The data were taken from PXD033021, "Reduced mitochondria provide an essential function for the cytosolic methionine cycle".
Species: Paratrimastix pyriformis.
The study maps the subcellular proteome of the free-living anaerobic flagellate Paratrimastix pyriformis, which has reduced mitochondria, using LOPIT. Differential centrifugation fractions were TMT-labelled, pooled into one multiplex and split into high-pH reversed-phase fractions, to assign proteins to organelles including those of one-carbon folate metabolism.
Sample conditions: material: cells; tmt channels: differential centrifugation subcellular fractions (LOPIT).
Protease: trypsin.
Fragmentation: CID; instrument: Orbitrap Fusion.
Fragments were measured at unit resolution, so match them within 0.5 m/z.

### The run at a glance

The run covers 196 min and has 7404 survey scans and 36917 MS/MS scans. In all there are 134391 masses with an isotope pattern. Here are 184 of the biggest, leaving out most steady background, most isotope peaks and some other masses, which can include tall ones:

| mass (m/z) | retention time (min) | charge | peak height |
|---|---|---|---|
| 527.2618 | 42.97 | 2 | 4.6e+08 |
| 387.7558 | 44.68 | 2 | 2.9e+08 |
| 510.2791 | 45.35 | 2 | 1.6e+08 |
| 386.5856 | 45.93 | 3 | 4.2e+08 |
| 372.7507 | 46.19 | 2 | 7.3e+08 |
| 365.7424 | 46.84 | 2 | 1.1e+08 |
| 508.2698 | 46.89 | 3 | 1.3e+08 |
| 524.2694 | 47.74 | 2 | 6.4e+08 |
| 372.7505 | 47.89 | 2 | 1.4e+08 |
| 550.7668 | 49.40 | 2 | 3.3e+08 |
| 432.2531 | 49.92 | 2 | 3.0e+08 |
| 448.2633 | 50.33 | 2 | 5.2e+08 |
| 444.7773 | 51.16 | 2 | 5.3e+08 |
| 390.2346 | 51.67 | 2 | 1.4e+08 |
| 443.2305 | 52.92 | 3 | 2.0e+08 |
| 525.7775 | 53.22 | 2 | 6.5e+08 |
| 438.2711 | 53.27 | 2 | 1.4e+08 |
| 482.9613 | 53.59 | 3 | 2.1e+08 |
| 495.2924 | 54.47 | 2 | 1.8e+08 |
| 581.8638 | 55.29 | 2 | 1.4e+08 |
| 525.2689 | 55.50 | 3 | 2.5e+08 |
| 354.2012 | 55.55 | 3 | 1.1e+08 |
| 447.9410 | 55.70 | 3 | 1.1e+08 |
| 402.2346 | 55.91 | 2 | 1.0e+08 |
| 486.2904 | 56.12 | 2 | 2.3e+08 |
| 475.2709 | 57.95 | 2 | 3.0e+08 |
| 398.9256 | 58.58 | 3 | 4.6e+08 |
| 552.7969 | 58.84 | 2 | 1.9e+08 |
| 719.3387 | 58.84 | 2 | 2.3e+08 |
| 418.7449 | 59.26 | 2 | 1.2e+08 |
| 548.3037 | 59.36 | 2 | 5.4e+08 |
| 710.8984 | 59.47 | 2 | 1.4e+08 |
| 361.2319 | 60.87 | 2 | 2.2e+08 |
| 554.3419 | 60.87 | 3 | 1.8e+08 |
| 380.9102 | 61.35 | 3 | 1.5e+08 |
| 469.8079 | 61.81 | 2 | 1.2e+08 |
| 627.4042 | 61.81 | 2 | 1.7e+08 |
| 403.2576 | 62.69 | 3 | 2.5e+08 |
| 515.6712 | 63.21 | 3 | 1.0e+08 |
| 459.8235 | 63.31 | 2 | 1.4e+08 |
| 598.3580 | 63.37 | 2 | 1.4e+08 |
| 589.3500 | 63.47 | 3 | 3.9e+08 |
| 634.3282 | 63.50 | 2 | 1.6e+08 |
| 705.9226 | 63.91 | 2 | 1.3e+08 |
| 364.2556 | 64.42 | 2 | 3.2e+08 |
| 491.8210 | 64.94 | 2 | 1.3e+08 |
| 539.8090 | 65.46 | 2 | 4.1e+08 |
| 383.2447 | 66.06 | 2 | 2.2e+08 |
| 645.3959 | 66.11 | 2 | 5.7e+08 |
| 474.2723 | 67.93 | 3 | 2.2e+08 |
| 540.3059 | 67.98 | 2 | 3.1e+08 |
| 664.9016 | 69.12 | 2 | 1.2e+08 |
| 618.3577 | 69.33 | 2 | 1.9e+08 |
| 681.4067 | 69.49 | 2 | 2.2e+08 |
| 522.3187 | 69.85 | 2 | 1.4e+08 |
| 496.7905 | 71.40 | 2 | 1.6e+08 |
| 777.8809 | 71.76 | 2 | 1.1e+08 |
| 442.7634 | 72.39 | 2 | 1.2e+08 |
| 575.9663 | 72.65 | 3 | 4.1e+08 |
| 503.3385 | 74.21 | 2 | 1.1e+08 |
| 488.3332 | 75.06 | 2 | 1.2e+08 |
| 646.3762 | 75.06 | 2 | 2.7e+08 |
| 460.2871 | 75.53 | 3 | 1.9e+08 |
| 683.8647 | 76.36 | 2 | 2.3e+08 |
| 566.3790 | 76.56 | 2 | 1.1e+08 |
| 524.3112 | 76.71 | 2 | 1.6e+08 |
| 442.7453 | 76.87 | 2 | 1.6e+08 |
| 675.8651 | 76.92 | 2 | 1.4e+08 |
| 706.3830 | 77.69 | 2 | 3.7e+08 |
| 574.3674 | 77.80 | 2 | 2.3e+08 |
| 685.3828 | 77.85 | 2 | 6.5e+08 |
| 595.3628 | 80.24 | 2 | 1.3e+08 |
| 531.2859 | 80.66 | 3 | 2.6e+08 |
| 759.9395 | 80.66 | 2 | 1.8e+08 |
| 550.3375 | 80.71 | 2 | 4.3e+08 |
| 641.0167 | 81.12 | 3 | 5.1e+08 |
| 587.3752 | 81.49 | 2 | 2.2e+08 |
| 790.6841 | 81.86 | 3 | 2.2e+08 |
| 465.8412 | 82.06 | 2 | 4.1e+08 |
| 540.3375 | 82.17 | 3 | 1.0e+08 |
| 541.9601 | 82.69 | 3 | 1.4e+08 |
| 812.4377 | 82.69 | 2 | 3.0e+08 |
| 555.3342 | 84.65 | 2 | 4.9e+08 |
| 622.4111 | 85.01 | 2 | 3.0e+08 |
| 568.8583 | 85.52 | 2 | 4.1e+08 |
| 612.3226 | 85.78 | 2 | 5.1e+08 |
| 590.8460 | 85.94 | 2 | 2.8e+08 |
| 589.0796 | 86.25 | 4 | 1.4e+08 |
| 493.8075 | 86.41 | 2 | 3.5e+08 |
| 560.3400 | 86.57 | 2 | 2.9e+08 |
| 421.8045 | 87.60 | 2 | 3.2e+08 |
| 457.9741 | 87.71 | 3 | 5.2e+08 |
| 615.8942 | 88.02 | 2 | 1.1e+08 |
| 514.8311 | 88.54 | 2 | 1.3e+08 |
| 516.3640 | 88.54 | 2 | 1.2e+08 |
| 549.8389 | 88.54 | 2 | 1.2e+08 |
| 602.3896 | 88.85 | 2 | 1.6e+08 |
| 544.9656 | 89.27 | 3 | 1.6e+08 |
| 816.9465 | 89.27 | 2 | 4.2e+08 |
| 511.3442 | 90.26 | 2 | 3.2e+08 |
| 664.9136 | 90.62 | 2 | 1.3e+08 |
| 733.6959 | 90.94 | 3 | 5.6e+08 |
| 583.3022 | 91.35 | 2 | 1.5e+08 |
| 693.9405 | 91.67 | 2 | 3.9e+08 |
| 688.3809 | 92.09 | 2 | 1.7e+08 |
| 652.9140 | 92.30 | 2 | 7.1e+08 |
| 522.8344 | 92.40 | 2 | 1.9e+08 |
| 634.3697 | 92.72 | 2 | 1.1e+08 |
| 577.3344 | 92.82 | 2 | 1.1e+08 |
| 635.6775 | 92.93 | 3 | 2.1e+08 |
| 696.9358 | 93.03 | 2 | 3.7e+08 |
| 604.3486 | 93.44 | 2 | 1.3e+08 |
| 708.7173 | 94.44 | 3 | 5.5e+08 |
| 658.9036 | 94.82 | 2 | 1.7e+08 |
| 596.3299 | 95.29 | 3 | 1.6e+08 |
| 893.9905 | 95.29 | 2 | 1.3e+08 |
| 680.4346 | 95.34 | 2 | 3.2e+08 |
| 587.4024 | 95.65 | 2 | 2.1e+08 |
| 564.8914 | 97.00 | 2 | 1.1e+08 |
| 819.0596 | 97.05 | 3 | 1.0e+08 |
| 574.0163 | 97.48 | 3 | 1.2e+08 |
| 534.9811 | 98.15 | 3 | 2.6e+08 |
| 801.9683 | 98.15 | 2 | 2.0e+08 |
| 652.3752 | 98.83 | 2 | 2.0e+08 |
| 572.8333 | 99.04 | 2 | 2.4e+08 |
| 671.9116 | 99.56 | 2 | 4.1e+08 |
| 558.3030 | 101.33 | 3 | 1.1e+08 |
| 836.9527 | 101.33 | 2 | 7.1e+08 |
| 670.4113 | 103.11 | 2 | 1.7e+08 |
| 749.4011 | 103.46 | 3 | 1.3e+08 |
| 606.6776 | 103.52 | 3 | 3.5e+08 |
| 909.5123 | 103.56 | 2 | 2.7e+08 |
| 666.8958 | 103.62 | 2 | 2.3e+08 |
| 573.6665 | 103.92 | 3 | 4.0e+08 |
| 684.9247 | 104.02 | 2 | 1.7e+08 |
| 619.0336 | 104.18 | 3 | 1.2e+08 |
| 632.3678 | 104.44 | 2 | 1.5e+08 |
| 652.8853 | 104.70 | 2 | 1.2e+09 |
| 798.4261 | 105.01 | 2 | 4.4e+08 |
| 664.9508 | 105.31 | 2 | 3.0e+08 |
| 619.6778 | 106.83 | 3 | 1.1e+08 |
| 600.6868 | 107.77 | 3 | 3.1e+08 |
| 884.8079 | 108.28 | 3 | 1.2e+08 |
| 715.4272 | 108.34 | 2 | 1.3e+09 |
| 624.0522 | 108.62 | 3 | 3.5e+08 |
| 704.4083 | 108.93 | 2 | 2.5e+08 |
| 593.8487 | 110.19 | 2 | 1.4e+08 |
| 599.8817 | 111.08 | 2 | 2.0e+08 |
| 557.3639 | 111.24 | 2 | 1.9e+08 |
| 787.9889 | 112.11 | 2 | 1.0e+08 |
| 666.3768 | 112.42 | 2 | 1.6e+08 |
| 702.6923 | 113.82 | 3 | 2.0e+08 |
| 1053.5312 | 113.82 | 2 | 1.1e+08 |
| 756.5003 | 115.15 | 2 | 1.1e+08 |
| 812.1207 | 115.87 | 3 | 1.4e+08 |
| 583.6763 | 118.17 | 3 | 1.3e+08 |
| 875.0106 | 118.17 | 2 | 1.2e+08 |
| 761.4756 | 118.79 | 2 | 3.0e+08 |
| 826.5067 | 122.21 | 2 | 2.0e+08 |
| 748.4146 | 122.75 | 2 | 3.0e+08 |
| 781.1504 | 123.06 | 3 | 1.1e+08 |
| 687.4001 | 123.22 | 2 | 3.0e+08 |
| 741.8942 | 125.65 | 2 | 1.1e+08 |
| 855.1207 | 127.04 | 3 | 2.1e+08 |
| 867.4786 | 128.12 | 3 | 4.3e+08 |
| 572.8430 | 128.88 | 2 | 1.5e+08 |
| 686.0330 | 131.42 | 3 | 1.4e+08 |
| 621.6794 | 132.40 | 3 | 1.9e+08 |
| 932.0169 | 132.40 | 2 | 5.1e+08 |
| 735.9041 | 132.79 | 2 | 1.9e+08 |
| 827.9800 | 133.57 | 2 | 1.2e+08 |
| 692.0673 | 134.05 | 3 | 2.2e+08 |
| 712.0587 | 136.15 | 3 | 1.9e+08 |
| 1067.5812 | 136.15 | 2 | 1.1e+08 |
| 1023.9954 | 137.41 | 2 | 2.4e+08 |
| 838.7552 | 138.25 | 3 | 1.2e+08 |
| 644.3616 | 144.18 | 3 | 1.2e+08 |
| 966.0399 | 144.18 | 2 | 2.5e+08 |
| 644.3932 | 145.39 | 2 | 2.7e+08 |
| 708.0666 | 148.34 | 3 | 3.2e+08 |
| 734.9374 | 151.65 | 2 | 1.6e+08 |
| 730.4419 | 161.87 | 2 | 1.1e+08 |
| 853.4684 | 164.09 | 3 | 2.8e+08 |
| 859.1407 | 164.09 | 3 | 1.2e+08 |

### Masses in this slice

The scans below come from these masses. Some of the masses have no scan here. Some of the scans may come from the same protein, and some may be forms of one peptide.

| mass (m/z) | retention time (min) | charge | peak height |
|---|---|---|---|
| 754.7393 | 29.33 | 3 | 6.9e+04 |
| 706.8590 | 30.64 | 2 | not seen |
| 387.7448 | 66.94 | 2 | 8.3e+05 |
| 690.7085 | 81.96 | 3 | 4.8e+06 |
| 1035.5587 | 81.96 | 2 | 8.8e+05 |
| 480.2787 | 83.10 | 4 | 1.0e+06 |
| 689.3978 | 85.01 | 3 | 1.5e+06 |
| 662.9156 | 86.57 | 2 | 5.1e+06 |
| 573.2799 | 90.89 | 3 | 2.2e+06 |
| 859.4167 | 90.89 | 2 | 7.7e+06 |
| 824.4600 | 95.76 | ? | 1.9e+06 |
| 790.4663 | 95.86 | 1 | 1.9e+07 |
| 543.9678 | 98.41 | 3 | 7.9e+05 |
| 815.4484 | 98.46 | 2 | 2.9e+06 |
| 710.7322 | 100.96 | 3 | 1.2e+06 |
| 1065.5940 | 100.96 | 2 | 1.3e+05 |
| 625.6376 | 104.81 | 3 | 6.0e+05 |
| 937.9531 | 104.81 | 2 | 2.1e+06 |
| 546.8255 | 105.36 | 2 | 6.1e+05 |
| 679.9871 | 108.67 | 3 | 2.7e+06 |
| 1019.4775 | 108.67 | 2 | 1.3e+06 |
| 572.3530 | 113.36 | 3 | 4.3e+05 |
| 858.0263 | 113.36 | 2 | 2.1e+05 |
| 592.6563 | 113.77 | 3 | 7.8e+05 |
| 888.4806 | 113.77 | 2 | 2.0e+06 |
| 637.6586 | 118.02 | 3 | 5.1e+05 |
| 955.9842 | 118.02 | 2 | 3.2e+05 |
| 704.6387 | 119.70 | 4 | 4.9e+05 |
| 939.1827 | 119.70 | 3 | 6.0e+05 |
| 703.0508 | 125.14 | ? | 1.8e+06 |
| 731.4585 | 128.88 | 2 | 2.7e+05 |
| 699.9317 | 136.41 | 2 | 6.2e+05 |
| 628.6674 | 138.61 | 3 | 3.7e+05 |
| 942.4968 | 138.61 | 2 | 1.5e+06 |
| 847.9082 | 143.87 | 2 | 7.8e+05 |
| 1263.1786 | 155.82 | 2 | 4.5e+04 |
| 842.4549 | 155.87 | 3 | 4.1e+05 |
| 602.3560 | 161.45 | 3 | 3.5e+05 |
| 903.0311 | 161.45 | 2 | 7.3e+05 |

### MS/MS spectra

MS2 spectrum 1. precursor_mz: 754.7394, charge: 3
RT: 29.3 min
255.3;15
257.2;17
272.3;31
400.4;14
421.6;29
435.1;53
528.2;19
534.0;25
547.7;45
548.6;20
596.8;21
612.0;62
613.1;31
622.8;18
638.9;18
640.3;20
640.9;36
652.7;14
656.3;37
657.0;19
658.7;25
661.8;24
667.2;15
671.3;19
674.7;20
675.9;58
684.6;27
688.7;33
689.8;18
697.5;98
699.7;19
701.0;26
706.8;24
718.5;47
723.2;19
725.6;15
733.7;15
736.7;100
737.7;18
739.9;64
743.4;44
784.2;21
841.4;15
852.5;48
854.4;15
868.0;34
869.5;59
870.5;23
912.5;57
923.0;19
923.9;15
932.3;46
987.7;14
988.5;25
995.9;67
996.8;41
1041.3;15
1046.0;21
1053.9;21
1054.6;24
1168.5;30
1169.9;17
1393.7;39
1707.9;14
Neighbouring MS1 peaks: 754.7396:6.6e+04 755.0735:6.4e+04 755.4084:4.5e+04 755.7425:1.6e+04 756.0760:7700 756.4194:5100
Proposed peptide: [+229.1629]-RVQQQPQQQQQQQQPR
Confidence: 99%
Explained peaks: y2 272.3, y3 400.4, b5++ 435.1, y4 528.2, b7++ 547.7, b8++ 612.0, y5 656.3, b9++ 675.9, y11++ 697.5, b10++ 739.9, y6 784.2, b5-NH3 852.5, b12++ 868.0, b5 869.5, b5 isotope 870.5, y7 912.5, b13-H2O++ 923.0, b13++ 932.3, b14++ 995.9, y9 1168.5, y11 1393.7

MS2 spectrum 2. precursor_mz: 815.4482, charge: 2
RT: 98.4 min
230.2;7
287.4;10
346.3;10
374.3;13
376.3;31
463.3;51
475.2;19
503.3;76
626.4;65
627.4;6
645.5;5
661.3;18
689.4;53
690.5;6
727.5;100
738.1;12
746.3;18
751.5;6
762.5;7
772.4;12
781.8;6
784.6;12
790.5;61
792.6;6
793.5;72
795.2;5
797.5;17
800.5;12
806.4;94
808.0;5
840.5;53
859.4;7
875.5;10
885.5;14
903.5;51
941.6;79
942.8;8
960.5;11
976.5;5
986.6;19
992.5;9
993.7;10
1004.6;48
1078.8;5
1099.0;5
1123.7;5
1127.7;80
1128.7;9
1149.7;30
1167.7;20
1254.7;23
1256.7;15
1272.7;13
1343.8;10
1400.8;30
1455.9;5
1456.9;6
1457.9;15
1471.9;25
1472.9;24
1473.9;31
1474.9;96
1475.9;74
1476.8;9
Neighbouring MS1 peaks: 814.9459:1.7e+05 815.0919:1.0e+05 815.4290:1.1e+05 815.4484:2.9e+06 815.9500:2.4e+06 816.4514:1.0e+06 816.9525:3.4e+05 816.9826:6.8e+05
Proposed peptide: [+229.1629]-GSEWTLTYSK[+229.1629]
Confidence: 99%
Explained peaks: b1 287.4, a2 346.3, b2 374.3, y1 376.3, y2 463.3, a3 475.2, b3 503.3, y3 626.4, y3 isotope 627.4, a4 661.3, b4 689.4, b4 isotope 690.5, y4 727.5, a5 762.5, b5-H2O 772.4, b5 790.5, prec-H2O++ 806.4, y5 840.5, a6 875.5, b6-H2O 885.5, b6 903.5, y6 941.6, a7 976.5, b7-H2O 986.6, b7 1004.6, y7 1127.7, y7 isotope 1128.7, b8 1167.7, b9 1254.7, y8 1256.7, y9 1343.8

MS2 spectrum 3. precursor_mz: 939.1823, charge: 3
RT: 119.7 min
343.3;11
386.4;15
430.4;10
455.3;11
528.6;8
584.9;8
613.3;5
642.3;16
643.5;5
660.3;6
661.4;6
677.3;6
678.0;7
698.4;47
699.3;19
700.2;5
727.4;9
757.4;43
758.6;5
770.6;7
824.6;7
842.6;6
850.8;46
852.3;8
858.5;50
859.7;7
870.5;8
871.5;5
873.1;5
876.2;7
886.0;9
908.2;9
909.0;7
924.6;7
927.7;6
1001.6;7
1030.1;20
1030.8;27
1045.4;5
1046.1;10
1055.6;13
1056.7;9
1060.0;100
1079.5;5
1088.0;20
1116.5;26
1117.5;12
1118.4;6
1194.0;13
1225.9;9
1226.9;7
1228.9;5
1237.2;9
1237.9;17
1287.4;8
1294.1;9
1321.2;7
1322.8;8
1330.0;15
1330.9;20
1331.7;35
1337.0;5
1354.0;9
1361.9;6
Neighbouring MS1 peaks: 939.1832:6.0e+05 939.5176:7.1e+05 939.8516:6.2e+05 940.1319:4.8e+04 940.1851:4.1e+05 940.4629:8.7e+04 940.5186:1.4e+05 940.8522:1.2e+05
Proposed peptide: [+229.1629]-ISPDDLMDC[+57.0215]SVQGLK[+229.1629]PK[+229.1629]PQ
Confidence: 99%
Explained peaks: b1 343.3, b2 430.4, y5++ 528.6, y6++ 584.9, y7++ 613.3, b4 642.3, b4 isotope 643.5, y8++ 677.3, y4 698.4, y4 isotope 699.3, y9++ 727.4, b5 757.4, y10++ 770.6, b13++ 824.6, y11++ 850.8, b17+++ 858.5, b6 870.5, b6 isotope 871.5, y12++ 908.2, b7 1001.6, y14++ 1030.1, y5 1055.6, y5 isotope 1056.7, b15++ 1060.0, y15++ 1088.0, b8 1116.5, b8 isotope 1117.5, y17++ 1194.0, y7 1225.9, y7 isotope 1226.9, y18++ 1237.2, y8 1354.0

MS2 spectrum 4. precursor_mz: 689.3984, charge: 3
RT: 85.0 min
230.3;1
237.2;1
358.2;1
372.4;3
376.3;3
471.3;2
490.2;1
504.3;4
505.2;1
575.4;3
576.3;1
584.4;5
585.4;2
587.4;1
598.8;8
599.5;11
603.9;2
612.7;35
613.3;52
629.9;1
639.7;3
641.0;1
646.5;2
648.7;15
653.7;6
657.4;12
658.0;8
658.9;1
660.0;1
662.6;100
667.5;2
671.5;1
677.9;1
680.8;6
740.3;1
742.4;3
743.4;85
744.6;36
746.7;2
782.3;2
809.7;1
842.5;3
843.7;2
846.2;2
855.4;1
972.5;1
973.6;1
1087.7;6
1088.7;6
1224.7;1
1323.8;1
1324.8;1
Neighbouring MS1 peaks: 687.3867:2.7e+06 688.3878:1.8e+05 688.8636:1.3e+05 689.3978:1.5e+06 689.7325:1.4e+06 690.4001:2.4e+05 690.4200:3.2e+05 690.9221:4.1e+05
Proposed peptide: [+229.1629]-QILPQYDHVPAAQK[+229.1629]
Confidence: 99%
Explained peaks: y5++ 372.4, y1 376.3, y2 504.3, y2 isotope 505.2, y3 575.4, b3 584.4, b3 isotope 585.4, b8++ 612.7, b9++ 662.6, y11++ 742.4, y5 743.4, y5 isotope 744.6, b11++ 746.7, b12++ 782.3, y6 842.5, b7 1087.7, b8 1224.7

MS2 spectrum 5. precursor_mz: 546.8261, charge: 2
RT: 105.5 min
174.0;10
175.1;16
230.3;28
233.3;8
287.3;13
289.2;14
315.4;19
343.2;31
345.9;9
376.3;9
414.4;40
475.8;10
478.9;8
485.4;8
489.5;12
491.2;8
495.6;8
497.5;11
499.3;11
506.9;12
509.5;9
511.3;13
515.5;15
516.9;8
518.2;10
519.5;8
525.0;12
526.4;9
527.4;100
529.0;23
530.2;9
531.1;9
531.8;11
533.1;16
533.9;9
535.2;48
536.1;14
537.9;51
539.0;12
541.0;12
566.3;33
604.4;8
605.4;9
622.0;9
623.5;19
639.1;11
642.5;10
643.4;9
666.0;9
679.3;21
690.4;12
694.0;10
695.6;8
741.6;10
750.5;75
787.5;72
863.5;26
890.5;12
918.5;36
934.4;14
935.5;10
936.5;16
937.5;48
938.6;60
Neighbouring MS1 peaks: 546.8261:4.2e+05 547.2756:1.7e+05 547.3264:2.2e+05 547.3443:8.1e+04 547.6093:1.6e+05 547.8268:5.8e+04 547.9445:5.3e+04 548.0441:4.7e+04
Proposed peptide: [+229.1629]-LALPYMR
Confidence: 95%
Explained peaks: y1 175.1, y2-NH3 289.2, b1 343.2, b2 414.4, b3 527.4, prec-H2O++ 537.9, y4 566.3, y5 679.3, y6 750.5, b5 787.5, b6 918.5

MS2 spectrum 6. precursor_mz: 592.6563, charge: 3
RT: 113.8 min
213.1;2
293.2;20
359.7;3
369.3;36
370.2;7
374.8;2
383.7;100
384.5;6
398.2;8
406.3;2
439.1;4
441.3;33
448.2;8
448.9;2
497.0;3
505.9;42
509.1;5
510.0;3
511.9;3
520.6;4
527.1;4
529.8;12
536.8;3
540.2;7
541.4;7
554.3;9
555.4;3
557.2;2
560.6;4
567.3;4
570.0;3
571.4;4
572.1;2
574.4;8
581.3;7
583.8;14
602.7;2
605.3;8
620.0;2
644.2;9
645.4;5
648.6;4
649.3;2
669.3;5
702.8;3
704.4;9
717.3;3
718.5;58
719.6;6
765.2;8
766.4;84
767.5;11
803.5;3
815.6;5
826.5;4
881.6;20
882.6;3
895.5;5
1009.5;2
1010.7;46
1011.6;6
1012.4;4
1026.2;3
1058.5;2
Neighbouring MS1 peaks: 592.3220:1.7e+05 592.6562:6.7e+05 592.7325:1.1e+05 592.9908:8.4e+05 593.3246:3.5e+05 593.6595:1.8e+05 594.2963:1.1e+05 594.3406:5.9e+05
Proposed peptide: [+229.1629]-VYLLYEPDGQPPR
Confidence: 99%
Explained peaks: y3 369.3, y3 isotope 370.2, y7++ 383.7, b5++ 441.3, y8++ 448.2, b6++ 505.9, y9++ 529.8, y5 554.3, y5 isotope 555.4, b3 605.3, y6 669.3, b10++ 704.4, b4 718.5, b4 isotope 719.6, y7 766.4, y7 isotope 767.5, b5 881.6, b5 isotope 882.6, y8 895.5, b6 1010.7, b6 isotope 1011.6, y9 1058.5

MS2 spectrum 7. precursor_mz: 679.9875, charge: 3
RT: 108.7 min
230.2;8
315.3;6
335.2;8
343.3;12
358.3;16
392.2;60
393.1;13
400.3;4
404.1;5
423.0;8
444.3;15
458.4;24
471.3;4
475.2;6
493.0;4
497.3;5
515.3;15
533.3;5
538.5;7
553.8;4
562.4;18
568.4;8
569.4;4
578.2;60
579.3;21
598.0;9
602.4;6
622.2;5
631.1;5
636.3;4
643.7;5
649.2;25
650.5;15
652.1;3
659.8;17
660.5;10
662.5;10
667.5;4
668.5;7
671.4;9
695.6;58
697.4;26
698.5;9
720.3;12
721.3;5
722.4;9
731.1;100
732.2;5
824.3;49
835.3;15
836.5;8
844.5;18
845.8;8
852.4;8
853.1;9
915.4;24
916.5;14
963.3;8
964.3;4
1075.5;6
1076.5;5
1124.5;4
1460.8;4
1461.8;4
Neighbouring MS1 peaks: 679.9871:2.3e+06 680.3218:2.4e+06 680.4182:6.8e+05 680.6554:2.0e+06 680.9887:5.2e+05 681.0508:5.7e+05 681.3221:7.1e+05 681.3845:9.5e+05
Proposed peptide: [+229.1629]-QPLEFAC[+57.0215]QDAAWGC[+57.0215]R
Confidence: 99%
Explained peaks: y2 335.2, b1 358.3, y3 392.2, y3 isotope 393.1, b6++ 458.4, b7++ 538.5, y9++ 562.4, b3 568.4, b3 isotope 569.4, y4 578.2, y4 isotope 579.3, y10++ 598.0, b8++ 602.4, y5 649.2, b9++ 659.8, y11++ 671.4, b10++ 695.6, b4 697.4, b4 isotope 698.5, y6 720.3, y6 isotope 721.3, b11++ 731.1, b12++ 824.3, y7 835.3, y7 isotope 836.5, b5 844.5, b13++ 852.4, b6 915.4, b6 isotope 916.5, y8 963.3, y8 isotope 964.3, b7 1075.5, b7 isotope 1076.5, b11 1460.8, b11 isotope 1461.8

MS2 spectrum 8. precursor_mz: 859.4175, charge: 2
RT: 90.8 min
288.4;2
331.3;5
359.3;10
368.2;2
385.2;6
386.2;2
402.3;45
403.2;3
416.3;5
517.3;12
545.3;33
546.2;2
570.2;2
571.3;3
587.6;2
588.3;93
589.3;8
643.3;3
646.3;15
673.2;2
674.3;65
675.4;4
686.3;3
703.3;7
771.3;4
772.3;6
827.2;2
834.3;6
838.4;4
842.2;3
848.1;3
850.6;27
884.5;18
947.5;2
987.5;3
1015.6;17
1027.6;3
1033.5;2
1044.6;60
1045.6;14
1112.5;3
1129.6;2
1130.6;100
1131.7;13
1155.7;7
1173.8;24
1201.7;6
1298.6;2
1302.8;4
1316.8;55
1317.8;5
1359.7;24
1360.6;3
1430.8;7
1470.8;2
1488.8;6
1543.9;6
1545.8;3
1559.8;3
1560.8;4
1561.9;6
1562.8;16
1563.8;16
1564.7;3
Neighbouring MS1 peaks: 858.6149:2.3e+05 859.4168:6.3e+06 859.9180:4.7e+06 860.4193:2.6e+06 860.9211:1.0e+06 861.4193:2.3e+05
Proposed peptide: [+229.1629]-EGEEPLMDADNLR
Confidence: 99%
Explained peaks: y2 288.4, a1 331.3, b1 359.3, y3-NH3 385.2, y3 402.3, y3 isotope 403.2, b2 416.3, y4 or a3 517.3, b3 545.3, b3 isotope 546.2, y5-NH3 571.3, y5 588.3, y5 isotope 589.3, a4 646.3, b4 674.3, b4 isotope 675.4, y6-NH3 686.3, y6 703.3, b5 771.3, prec-H2O++ 850.6, b6 884.5, y8 947.5, a7 987.5, b7 1015.6, y9-NH3 1027.6, y9 1044.6, y9 isotope 1045.6, b8-H2O 1112.5, b8 1130.6, b8 isotope 1131.7, y10-H2O 1155.7, y10 1173.8, b9 1201.7, b10-H2O 1298.6, y11 1302.8, b10 1316.8, b10 isotope 1317.8, y12 1359.7, y12 isotope 1360.6, b11 1430.8, b12 1543.9

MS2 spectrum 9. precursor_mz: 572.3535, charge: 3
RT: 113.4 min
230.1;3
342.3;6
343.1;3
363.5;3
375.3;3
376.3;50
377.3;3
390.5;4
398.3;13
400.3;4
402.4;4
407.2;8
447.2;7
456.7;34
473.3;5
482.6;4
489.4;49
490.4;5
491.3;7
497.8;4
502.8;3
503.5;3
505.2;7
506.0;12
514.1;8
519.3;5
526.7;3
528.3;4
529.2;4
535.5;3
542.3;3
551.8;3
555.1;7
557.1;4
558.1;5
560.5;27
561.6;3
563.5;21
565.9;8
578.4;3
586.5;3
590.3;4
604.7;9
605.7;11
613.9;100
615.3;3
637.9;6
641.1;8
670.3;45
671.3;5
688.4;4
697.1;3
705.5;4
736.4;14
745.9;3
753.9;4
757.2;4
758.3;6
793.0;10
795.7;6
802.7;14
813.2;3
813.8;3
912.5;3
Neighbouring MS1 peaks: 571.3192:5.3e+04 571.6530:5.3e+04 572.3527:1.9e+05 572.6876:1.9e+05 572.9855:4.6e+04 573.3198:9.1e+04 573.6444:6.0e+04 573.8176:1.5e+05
Proposed peptide: [+229.1629]-QAIVTAVDQAIK[+229.1629]
Confidence: 98%
Explained peaks: y1 376.3, y1 isotope 377.3, b6-H2O++ 398.3, b7++ 456.7, y2 489.4, y2 isotope 490.4, y3 560.5, y3 isotope 561.6, b10++ 613.9, b11++ 670.3, y4 688.4, b7 912.5

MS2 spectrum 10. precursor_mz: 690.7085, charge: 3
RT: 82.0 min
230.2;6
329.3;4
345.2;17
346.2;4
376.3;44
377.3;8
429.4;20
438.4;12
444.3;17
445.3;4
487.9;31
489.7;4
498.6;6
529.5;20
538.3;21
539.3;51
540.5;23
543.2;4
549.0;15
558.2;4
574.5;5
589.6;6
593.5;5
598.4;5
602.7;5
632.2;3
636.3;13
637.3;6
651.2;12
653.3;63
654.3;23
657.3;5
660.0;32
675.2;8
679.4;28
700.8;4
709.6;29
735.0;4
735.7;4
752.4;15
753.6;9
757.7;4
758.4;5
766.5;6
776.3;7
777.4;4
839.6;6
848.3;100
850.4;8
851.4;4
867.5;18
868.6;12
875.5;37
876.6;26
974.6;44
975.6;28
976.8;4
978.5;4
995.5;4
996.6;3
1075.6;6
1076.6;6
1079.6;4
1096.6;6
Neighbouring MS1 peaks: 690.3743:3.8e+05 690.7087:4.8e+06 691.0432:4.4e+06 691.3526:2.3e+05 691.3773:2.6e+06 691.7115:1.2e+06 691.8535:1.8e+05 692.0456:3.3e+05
Proposed peptide: [+229.1629]-QSETTVVTQDVNYK[+229.1629]
Confidence: 99%
Explained peaks: y1 376.3, y1 isotope 377.3, b6++ 438.4, b7++ 487.9, b8-H2O++ 529.5, b8++ 538.3, y2 539.3, y7++ 549.0, y8++ 598.4, y3-NH3 636.3, y3-NH3 isotope 637.3, y3 653.3, y3 isotope 654.3, b4-H2O 657.3, b10++ 660.0, b11++ 709.6, y4 752.4, y4 isotope 753.6, b5-H2O 758.4, b12++ 766.5, b13++ 848.3, y5 867.5, y5 isotope 868.6, b6 875.5, b6 isotope 876.6, b7 974.6, b7 isotope 975.6, y6-NH3 978.5, y6 995.5, b8 1075.6, y7 1096.6

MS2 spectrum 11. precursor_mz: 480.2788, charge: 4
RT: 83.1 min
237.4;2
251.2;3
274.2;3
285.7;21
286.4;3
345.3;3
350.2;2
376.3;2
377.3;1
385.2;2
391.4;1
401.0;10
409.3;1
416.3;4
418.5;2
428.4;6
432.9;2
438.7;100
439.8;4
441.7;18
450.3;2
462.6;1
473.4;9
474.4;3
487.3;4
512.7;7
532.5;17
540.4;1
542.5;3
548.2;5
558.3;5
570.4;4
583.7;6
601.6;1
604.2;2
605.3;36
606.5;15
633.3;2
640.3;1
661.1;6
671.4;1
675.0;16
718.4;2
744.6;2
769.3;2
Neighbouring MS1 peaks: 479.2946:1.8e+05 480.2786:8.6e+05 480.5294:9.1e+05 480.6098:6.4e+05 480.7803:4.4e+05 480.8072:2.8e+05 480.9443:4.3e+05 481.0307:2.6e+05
Proposed peptide: [+229.1629]-FIDIHVEQHPPK[+229.1629]
Confidence: 99%
Explained peaks: y3++ 285.7, y8+++ 401.0, b5++ 428.4, y9+++ 438.7, y2 473.4, y2 isotope 474.4, y7++ 532.5, b7++ 542.5, y3 570.4, b3 605.3, b9++ 675.0, b4 718.4

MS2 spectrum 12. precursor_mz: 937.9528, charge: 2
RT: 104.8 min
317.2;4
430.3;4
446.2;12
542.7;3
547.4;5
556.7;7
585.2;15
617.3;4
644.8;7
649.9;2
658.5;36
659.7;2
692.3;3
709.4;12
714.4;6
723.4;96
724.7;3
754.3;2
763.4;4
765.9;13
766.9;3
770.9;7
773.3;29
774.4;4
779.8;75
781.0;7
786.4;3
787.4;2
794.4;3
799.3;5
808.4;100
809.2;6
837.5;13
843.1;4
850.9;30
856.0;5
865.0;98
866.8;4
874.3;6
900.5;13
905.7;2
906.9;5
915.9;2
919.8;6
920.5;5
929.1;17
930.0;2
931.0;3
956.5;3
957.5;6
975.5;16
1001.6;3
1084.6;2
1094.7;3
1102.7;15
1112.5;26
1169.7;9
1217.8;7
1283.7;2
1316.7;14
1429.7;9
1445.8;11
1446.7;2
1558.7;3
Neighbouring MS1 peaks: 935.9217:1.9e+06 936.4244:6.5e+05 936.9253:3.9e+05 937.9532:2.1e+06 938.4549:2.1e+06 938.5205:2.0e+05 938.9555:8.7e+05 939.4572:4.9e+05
Proposed peptide: [+229.1629]-SEPDDTTHGFEIGLQ
Confidence: 99%
Explained peaks: y4 430.3, b2 446.2, b4 658.5, b4 isotope 659.7, b11++ 723.4, y7 763.4, b5 773.3, b5 isotope 774.4, y14++ or b12++ 779.8, b13++ 808.4, b14++ 865.0, b6 874.3, y8 900.5, prec-H2O++ 929.1, b7-H2O 957.5, b7 975.5, y9 1001.6, b8-H2O 1094.7, y10 1102.7, b8 1112.5, b9 1169.7, y11 1217.8, b10 1316.7, y13 1429.7, b11 1445.8, b11 isotope 1446.7

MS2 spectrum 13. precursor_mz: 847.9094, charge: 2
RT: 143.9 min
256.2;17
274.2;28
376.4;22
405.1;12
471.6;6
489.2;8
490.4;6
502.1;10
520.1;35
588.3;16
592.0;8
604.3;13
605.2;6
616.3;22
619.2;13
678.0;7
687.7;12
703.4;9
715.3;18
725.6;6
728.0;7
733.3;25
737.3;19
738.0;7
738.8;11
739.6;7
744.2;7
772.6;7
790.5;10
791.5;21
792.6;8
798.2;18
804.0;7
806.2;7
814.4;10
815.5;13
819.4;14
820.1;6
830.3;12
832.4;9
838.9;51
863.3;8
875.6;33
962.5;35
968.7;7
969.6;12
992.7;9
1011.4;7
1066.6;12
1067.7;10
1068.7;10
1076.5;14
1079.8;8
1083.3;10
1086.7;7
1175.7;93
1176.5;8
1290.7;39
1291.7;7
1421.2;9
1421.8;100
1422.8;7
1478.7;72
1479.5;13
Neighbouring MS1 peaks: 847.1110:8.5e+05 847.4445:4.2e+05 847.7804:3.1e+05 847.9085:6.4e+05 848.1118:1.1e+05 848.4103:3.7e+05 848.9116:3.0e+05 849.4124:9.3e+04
Proposed peptide: [+229.1629]-SWLSC[+57.0215]VNVDMGPT
Confidence: 99%
Explained peaks: y3 274.2, y4 405.1, y5-H2O 502.1, y5 520.1, a3 588.3, b3 616.3, y6 619.2, b4 703.4, y7-H2O 715.3, y7 733.3, y8-H2O 814.4, y8 832.4, prec-H2O++ 838.9, b6 962.5, b7 1076.5, b8 1175.7, b8 isotope 1176.5, b9 1290.7, b9 isotope 1291.7, b10 1421.8, b10 isotope 1422.8, b11 1478.7, b11 isotope 1479.5

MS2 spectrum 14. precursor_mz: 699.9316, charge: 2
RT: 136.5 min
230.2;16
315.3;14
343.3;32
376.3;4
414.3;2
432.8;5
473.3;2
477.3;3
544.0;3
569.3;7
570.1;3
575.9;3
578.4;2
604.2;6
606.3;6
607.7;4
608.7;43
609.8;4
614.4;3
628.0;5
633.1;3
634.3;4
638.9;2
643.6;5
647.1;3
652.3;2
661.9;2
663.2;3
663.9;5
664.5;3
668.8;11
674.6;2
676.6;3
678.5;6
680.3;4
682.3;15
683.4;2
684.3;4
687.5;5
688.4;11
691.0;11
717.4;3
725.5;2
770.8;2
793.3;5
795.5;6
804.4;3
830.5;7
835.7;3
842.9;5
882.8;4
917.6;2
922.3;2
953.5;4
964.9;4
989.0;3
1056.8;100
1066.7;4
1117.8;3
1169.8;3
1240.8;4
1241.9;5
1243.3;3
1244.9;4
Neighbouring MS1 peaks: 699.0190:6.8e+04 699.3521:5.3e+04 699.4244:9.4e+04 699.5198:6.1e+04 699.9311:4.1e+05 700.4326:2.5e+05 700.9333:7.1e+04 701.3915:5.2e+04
Proposed peptide: [+229.1629]-LPELISALGTR
Confidence: 99%
Explained peaks: a1 315.3, b1 343.3, b3 569.3, b3 isotope 570.1, y6 604.2, b4-H2O 664.5, b4 682.3, b4 isotope 683.4, prec-H2O++ 691.0, y7 717.4, b5 795.5, y8 830.5, b7 953.5, y10 1056.8, b8 1066.7

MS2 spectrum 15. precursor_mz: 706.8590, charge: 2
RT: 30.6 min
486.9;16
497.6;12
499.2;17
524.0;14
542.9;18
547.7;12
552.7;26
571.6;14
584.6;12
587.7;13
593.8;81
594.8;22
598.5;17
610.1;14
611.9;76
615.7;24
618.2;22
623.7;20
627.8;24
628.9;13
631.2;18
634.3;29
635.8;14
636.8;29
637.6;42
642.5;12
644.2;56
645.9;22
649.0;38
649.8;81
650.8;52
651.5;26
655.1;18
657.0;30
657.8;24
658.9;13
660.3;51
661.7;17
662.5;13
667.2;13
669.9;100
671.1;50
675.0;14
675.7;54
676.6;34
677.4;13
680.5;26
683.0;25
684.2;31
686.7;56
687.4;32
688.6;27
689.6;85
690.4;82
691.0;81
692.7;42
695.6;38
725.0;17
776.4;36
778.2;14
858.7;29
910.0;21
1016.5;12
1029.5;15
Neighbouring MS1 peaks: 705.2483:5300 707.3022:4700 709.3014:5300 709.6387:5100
Proposed peptide: unassigned

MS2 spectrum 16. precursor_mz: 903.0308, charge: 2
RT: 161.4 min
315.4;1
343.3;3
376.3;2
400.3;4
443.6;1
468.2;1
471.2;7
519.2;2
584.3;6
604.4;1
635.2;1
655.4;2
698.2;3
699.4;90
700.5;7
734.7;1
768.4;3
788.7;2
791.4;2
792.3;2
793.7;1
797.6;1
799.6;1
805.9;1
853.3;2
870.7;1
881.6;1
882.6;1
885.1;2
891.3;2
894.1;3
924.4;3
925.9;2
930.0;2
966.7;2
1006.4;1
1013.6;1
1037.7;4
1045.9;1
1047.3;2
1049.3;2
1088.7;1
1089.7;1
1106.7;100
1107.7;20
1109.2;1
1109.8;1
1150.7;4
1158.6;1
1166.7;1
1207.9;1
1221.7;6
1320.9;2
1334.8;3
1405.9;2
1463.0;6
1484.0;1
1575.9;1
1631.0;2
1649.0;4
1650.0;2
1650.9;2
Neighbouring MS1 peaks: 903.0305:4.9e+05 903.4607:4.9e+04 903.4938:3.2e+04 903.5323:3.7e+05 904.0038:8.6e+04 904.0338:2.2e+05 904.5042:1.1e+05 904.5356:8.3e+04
Proposed peptide: [+229.1629]-LGALDPQIIGLYFR
Confidence: 99%
Explained peaks: b1 343.3, b2 400.3, b3 471.2, y5 655.4, b5 699.4, b5 isotope 700.5, prec-H2O++ 894.1, b8 1037.7, y9 1106.7, y9 isotope 1107.7, b9 1150.7, y10 1221.7, b11 1320.9, y11 1334.8, y12 1405.9, y13 1463.0, b13 1631.0

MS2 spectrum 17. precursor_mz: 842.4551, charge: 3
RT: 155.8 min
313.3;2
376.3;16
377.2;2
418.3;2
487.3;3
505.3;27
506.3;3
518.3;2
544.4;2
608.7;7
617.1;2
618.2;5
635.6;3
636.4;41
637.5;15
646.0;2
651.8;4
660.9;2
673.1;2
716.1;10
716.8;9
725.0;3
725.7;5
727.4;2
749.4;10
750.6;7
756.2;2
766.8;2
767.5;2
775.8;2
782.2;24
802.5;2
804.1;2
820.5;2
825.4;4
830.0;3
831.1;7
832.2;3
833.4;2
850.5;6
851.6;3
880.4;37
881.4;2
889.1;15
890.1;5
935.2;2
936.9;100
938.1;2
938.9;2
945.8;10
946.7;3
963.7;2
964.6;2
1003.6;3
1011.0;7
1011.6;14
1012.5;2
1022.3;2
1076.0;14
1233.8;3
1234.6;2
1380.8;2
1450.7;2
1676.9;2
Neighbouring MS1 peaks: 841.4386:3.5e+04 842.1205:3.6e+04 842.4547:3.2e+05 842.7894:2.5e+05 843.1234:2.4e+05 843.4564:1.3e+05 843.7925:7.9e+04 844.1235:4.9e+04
Proposed peptide: [+229.1629]-TSPPDYLTESELITLMEK[+229.1629]
Confidence: 99%
Explained peaks: y1 376.3, y1 isotope 377.2, b2 418.3, y2 505.3, y2 isotope 506.3, y3 636.4, y3 isotope 637.5, b10-H2O++ 651.8, b11-H2O++ or b11-NH3++ 716.8, b5 727.4, y4 749.4, b12++ 782.2, y5-NH3 833.4, y5 850.5, y5 isotope 851.6, b14-H2O++ 880.4, b14++ 889.1, b15-H2O++ 936.9, b15++ 945.8, y6 963.7, y6 isotope 964.6, b7 1003.6, b16++ 1011.0, b17++ 1076.0, b9 1233.8, b9 isotope 1234.6

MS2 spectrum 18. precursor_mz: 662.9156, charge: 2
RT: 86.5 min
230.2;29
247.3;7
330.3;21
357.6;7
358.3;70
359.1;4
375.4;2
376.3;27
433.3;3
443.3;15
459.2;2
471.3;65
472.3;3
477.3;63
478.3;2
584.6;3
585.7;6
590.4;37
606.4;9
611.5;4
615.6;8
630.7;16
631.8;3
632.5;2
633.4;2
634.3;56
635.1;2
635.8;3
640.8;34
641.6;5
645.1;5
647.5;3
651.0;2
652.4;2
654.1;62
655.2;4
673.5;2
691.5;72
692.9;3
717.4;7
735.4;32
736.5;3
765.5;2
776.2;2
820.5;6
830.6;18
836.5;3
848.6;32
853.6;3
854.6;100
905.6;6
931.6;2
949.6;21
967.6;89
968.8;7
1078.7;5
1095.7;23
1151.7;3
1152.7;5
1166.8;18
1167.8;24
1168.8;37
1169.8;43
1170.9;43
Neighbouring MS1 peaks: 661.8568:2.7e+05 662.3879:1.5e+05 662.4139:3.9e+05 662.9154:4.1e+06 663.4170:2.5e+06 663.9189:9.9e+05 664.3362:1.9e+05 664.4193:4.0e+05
Proposed peptide: [+229.1629]-QLYTITK[+229.1629]
Confidence: 99%
Explained peaks: a1 330.3, b1 358.3, b1 isotope 359.1, y1 376.3, a2 443.3, y2-H2O 459.2, b2 471.3, b2 isotope 472.3, y2 477.3, y2 isotope 478.3, y3 590.4, a3 606.4, b3 634.3, prec-H2O++ 654.1, y4-H2O 673.5, y4 691.5, b4-H2O 717.4, b4 735.4, b4 isotope 736.5, a5 820.5, b5-H2O 830.6, y5-H2O 836.5, b5 848.6, y5 854.6, b6-H2O 931.6, b6 949.6, y6 967.6

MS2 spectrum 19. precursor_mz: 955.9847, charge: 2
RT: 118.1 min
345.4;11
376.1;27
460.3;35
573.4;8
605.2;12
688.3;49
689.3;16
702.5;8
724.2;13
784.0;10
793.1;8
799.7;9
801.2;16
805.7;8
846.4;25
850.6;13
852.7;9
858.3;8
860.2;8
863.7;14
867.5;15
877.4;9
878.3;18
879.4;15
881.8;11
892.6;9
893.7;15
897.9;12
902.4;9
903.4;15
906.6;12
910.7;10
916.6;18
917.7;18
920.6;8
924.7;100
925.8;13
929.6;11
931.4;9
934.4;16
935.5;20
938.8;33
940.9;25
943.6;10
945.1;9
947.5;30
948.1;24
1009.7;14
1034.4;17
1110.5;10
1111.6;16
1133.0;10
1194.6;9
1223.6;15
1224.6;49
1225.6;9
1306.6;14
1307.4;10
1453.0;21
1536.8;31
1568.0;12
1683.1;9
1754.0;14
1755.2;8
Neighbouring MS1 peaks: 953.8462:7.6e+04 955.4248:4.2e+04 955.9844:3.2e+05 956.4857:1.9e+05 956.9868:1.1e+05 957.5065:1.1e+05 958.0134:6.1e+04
Proposed peptide: [+229.1629]-DDIDLTMC[+57.0215]LNDK[+229.1629]
Confidence: 99%
Explained peaks: b1 345.4, y1 376.1, b2 460.3, b3 573.4, y3 605.2, b4 688.3, b4 isotope 689.3, y11++ 784.0, b5 801.2, y5 878.3, b6 902.4, y7 1110.5, y8 1223.6, b9 1306.6

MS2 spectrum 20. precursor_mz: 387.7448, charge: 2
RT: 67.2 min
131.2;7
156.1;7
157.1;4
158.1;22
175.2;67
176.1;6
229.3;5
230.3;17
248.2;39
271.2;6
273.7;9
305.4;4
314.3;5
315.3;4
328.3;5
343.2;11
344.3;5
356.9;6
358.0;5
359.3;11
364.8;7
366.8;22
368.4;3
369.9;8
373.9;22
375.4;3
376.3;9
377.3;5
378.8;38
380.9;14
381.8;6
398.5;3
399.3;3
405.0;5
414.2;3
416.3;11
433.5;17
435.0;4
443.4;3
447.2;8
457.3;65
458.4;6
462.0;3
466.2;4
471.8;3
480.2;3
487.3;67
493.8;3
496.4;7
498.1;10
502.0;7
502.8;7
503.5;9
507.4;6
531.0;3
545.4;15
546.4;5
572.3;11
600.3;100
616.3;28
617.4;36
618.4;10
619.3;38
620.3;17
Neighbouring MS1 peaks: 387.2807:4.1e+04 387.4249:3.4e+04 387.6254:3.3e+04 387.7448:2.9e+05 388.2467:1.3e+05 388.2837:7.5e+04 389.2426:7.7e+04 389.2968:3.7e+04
Proposed peptide: no confident match

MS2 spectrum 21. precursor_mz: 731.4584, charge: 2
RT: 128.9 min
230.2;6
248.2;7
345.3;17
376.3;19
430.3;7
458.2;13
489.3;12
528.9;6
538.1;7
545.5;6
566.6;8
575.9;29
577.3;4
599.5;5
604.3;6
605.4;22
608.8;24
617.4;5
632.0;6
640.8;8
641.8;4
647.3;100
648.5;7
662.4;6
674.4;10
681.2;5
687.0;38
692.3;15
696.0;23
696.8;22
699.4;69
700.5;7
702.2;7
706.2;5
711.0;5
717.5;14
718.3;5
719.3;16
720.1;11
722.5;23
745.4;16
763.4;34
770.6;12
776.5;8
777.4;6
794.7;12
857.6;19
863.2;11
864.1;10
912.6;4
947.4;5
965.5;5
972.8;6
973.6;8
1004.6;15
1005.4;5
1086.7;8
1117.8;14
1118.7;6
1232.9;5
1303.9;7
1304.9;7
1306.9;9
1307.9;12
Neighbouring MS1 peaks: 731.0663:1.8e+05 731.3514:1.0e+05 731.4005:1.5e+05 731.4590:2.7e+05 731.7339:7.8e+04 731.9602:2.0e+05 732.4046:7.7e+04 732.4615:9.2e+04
Proposed peptide: [+229.1629]-DLFSAPILK[+229.1629]
Confidence: 99%
Explained peaks: b1 345.3, y1 376.3, a2 430.3, b2 458.2, y2 489.3, a3 577.3, b3 605.4, b4-H2O 674.4, b4 692.3, y4 699.4, y4 isotope 700.5, prec-H2O++ 722.5, b5-H2O 745.4, b5 763.4, y5 770.6, y6 857.6, b7 973.6, y7 1004.6, b8 1086.7, y8 1117.8, y8 isotope 1118.7

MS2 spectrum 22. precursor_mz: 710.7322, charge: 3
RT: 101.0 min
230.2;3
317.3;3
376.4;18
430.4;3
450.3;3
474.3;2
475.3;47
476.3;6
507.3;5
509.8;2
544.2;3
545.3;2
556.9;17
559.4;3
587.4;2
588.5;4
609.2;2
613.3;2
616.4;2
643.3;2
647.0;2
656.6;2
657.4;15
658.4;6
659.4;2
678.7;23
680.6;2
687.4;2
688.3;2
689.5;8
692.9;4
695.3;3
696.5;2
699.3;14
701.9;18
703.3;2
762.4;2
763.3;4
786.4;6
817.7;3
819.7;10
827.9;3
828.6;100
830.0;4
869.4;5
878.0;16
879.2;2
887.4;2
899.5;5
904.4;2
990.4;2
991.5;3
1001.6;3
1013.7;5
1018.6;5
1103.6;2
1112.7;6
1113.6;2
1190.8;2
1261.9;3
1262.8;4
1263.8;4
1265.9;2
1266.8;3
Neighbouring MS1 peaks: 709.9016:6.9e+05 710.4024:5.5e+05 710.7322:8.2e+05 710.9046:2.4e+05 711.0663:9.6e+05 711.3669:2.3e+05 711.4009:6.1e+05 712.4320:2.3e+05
Proposed peptide: [+229.1629]-EVEAQLNVNSDNIVK[+229.1629]
Confidence: 99%
Explained peaks: y1 376.4, a2 430.4, y2 475.3, y2 isotope 476.3, b7++ 507.3, y7++ 509.8, b8++ 556.9, b3 587.4, y3 588.5, y9++ 616.4, b10++ 657.4, b5 786.4, b13-H2O++ 819.7, b13++ 828.6, b6 899.5, y7-NH3 1001.6, b7 1013.7, y7 1018.6, b8 1112.7, b8 isotope 1113.6

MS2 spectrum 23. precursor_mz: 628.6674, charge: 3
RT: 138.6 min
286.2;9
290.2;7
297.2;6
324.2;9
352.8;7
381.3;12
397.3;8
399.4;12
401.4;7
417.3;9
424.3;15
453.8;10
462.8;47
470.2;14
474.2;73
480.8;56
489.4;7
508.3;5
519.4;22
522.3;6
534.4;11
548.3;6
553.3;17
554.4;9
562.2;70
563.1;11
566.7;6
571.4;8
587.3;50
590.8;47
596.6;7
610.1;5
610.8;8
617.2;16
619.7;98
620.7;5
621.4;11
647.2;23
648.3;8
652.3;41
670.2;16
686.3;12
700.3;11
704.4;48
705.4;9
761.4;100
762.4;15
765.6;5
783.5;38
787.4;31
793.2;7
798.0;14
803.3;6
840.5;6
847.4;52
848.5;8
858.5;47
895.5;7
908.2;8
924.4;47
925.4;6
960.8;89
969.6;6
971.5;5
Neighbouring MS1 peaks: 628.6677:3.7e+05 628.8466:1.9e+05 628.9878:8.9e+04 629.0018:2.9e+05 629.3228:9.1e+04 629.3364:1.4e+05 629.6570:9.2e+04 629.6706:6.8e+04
Proposed peptide: [+229.1629]-LQGDGFLYGGPFLDR
Confidence: 99%
Explained peaks: y2 290.2, y5++ 324.2, y6++ 352.8, y7++ 381.3, y8-H2O++ 453.8, y8++ 462.8, b7++ 480.8, y9++ 519.4, b8-H2O++ 553.3, b8++ 562.2, b9++ 590.8, b10++ 619.7, y11++ 621.4, y5 647.2, y5 isotope 648.3, y6-H2O 686.3, b5 700.3, y6 704.4, y6 isotope 705.4, y7 761.4, y7 isotope 762.4, b13++ 798.0, b6 847.4, b6 isotope 848.5, y8 924.4, y8 isotope 925.4

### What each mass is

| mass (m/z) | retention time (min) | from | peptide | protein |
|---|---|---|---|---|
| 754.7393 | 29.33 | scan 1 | [+229.1629]-RVQQQPQQQQQQQQPR | Apoptosis inhibitory 5 (A0ABQ8UMG6) |
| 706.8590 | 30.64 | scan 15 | no label | - |
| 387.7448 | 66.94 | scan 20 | no label | - |
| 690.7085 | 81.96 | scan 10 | [+229.1629]-QSETTVVTQDVNYK[+229.1629] | Sorting assembly machinery 50 kDa subunit (A0ABQ8UW53) |
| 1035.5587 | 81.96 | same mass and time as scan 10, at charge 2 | [+229.1629]-QSETTVVTQDVNYK[+229.1629] | Sorting assembly machinery 50 kDa subunit (A0ABQ8UW53) |
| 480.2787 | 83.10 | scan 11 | [+229.1629]-FIDIHVEQHPPK[+229.1629] | Sorting assembly machinery 50 kDa subunit (A0ABQ8UW53) |
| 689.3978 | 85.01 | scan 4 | [+229.1629]-QILPQYDHVPAAQK[+229.1629] | Apoptosis inhibitory 5 (A0ABQ8UMG6) |
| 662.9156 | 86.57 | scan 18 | [+229.1629]-QLYTITK[+229.1629] | MYND-type domain-containing protein (A0ABQ8UKJ1) |
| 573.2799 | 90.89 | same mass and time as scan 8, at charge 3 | [+229.1629]-EGEEPLMDADNLR | Apoptosis inhibitory 5 (A0ABQ8UMG6) |
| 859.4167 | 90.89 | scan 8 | [+229.1629]-EGEEPLMDADNLR | Apoptosis inhibitory 5 (A0ABQ8UMG6) |
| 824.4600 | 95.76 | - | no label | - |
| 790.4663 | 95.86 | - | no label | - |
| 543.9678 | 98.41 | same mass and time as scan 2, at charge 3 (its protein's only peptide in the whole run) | [+229.1629]-GSEWTLTYSK[+229.1629] | Ribosomal RNA-processing protein 43 (A0ABQ8UUM0) (rests on one peptide) |
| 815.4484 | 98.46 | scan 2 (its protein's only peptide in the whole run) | [+229.1629]-GSEWTLTYSK[+229.1629] | Ribosomal RNA-processing protein 43 (A0ABQ8UUM0) (rests on one peptide) |
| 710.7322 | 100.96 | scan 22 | [+229.1629]-EVEAQLNVNSDNIVK[+229.1629] | Nuak2 protein (A0ABQ8UFK6) |
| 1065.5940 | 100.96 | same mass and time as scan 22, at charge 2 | [+229.1629]-EVEAQLNVNSDNIVK[+229.1629] | Nuak2 protein (A0ABQ8UFK6) |
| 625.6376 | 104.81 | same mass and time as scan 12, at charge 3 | [+229.1629]-SEPDDTTHGFEIGLQ | Sorting assembly machinery 50 kDa subunit (A0ABQ8UW53) |
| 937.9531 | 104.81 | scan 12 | [+229.1629]-SEPDDTTHGFEIGLQ | Sorting assembly machinery 50 kDa subunit (A0ABQ8UW53) |
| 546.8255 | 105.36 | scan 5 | [+229.1629]-LALPYMR | Apoptosis inhibitory 5 (A0ABQ8UMG6) |
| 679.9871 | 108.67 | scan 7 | [+229.1629]-QPLEFAC[+57.0215]QDAAWGC[+57.0215]R | Hect e3 ubiquitin (A0ABQ8UT78) |
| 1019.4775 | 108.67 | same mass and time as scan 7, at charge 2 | [+229.1629]-QPLEFAC[+57.0215]QDAAWGC[+57.0215]R | Hect e3 ubiquitin (A0ABQ8UT78) |
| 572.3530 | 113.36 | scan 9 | [+229.1629]-QAIVTAVDQAIK[+229.1629] | DNA topoisomerase (A0ABQ8UNE0) |
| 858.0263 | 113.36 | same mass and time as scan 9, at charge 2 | [+229.1629]-QAIVTAVDQAIK[+229.1629] | DNA topoisomerase (A0ABQ8UNE0) |
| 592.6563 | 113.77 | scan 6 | [+229.1629]-VYLLYEPDGQPPR | Nuak2 protein (A0ABQ8UFK6) |
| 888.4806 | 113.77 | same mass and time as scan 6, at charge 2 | [+229.1629]-VYLLYEPDGQPPR | Nuak2 protein (A0ABQ8UFK6) |
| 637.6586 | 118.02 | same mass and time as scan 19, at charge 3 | [+229.1629]-DDIDLTMC[+57.0215]LNDK[+229.1629] | Hect e3 ubiquitin (A0ABQ8UT78) |
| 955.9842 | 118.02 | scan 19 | [+229.1629]-DDIDLTMC[+57.0215]LNDK[+229.1629] | Hect e3 ubiquitin (A0ABQ8UT78) |
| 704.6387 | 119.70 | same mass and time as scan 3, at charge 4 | [+229.1629]-ISPDDLMDC[+57.0215]SVQGLK[+229.1629]PK[+229.1629]PQ | MYND-type domain-containing protein (A0ABQ8UKJ1) |
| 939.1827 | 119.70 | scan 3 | [+229.1629]-ISPDDLMDC[+57.0215]SVQGLK[+229.1629]PK[+229.1629]PQ | MYND-type domain-containing protein (A0ABQ8UKJ1) |
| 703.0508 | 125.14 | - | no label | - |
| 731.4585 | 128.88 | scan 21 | [+229.1629]-DLFSAPILK[+229.1629] | DNA topoisomerase (A0ABQ8UNE0) |
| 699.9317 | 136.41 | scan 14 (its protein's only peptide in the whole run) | [+229.1629]-LPELISALGTR | Lipase (A0ABQ8UX63) (rests on one peptide) |
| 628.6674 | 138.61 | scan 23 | [+229.1629]-LQGDGFLYGGPFLDR | Nuak2 protein (A0ABQ8UFK6) |
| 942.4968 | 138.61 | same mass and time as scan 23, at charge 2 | [+229.1629]-LQGDGFLYGGPFLDR | Nuak2 protein (A0ABQ8UFK6) |
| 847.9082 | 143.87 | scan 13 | [+229.1629]-SWLSC[+57.0215]VNVDMGPT | Hect e3 ubiquitin (A0ABQ8UT78) |
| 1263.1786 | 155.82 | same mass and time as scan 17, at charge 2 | [+229.1629]-TSPPDYLTESELITLMEK[+229.1629] | DNA topoisomerase (A0ABQ8UNE0) |
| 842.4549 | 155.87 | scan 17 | [+229.1629]-TSPPDYLTESELITLMEK[+229.1629] | DNA topoisomerase (A0ABQ8UNE0) |
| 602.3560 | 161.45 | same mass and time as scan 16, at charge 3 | [+229.1629]-LGALDPQIIGLYFR | Nuak2 protein (A0ABQ8UFK6) |
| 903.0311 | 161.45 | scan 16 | [+229.1629]-LGALDPQIIGLYFR | Nuak2 protein (A0ABQ8UFK6) |

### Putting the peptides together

- Scans 1, 4, 5 and 8: 4 peptides of Apoptosis inhibitory 5 (PAPYR_4400, A0ABQ8UMG6). These scans cover residues 167-179, 293-299, 314-327 and 629-644 of its 711 residues.
- Scans 3 and 18: 2 peptides of MYND-type domain-containing protein (PAPYR_4119, A0ABQ8UKJ1). These scans cover residues 129-135 and 388-406 of its 406 residues.
- Scans 6, 16, 22 and 23: 4 peptides of Nuak2 protein (PAPYR_6908, A0ABQ8UFK6). These scans cover residues 53-80, 100-113 and 421-435 of its 449 residues.
- Scans 7, 13 and 19: 3 peptides of Hect e3 ubiquitin (PAPYR_3196, A0ABQ8UT78). These scans cover residues 420-432, 458-469 and 480-494 of its 632 residues.
- Scans 9, 17 and 21: 3 peptides of DNA topoisomerase (PAPYR_3320, A0ABQ8UNE0). These scans cover residues 74-82, 250-261 and 476-493 of its 935 residues.
- Scans 10, 11 and 12: 3 peptides of Sorting assembly machinery 50 kDa subunit (PAPYR_705, A0ABQ8UW53). These scans cover residues 54-65, 205-218 and 492-506 of its 506 residues.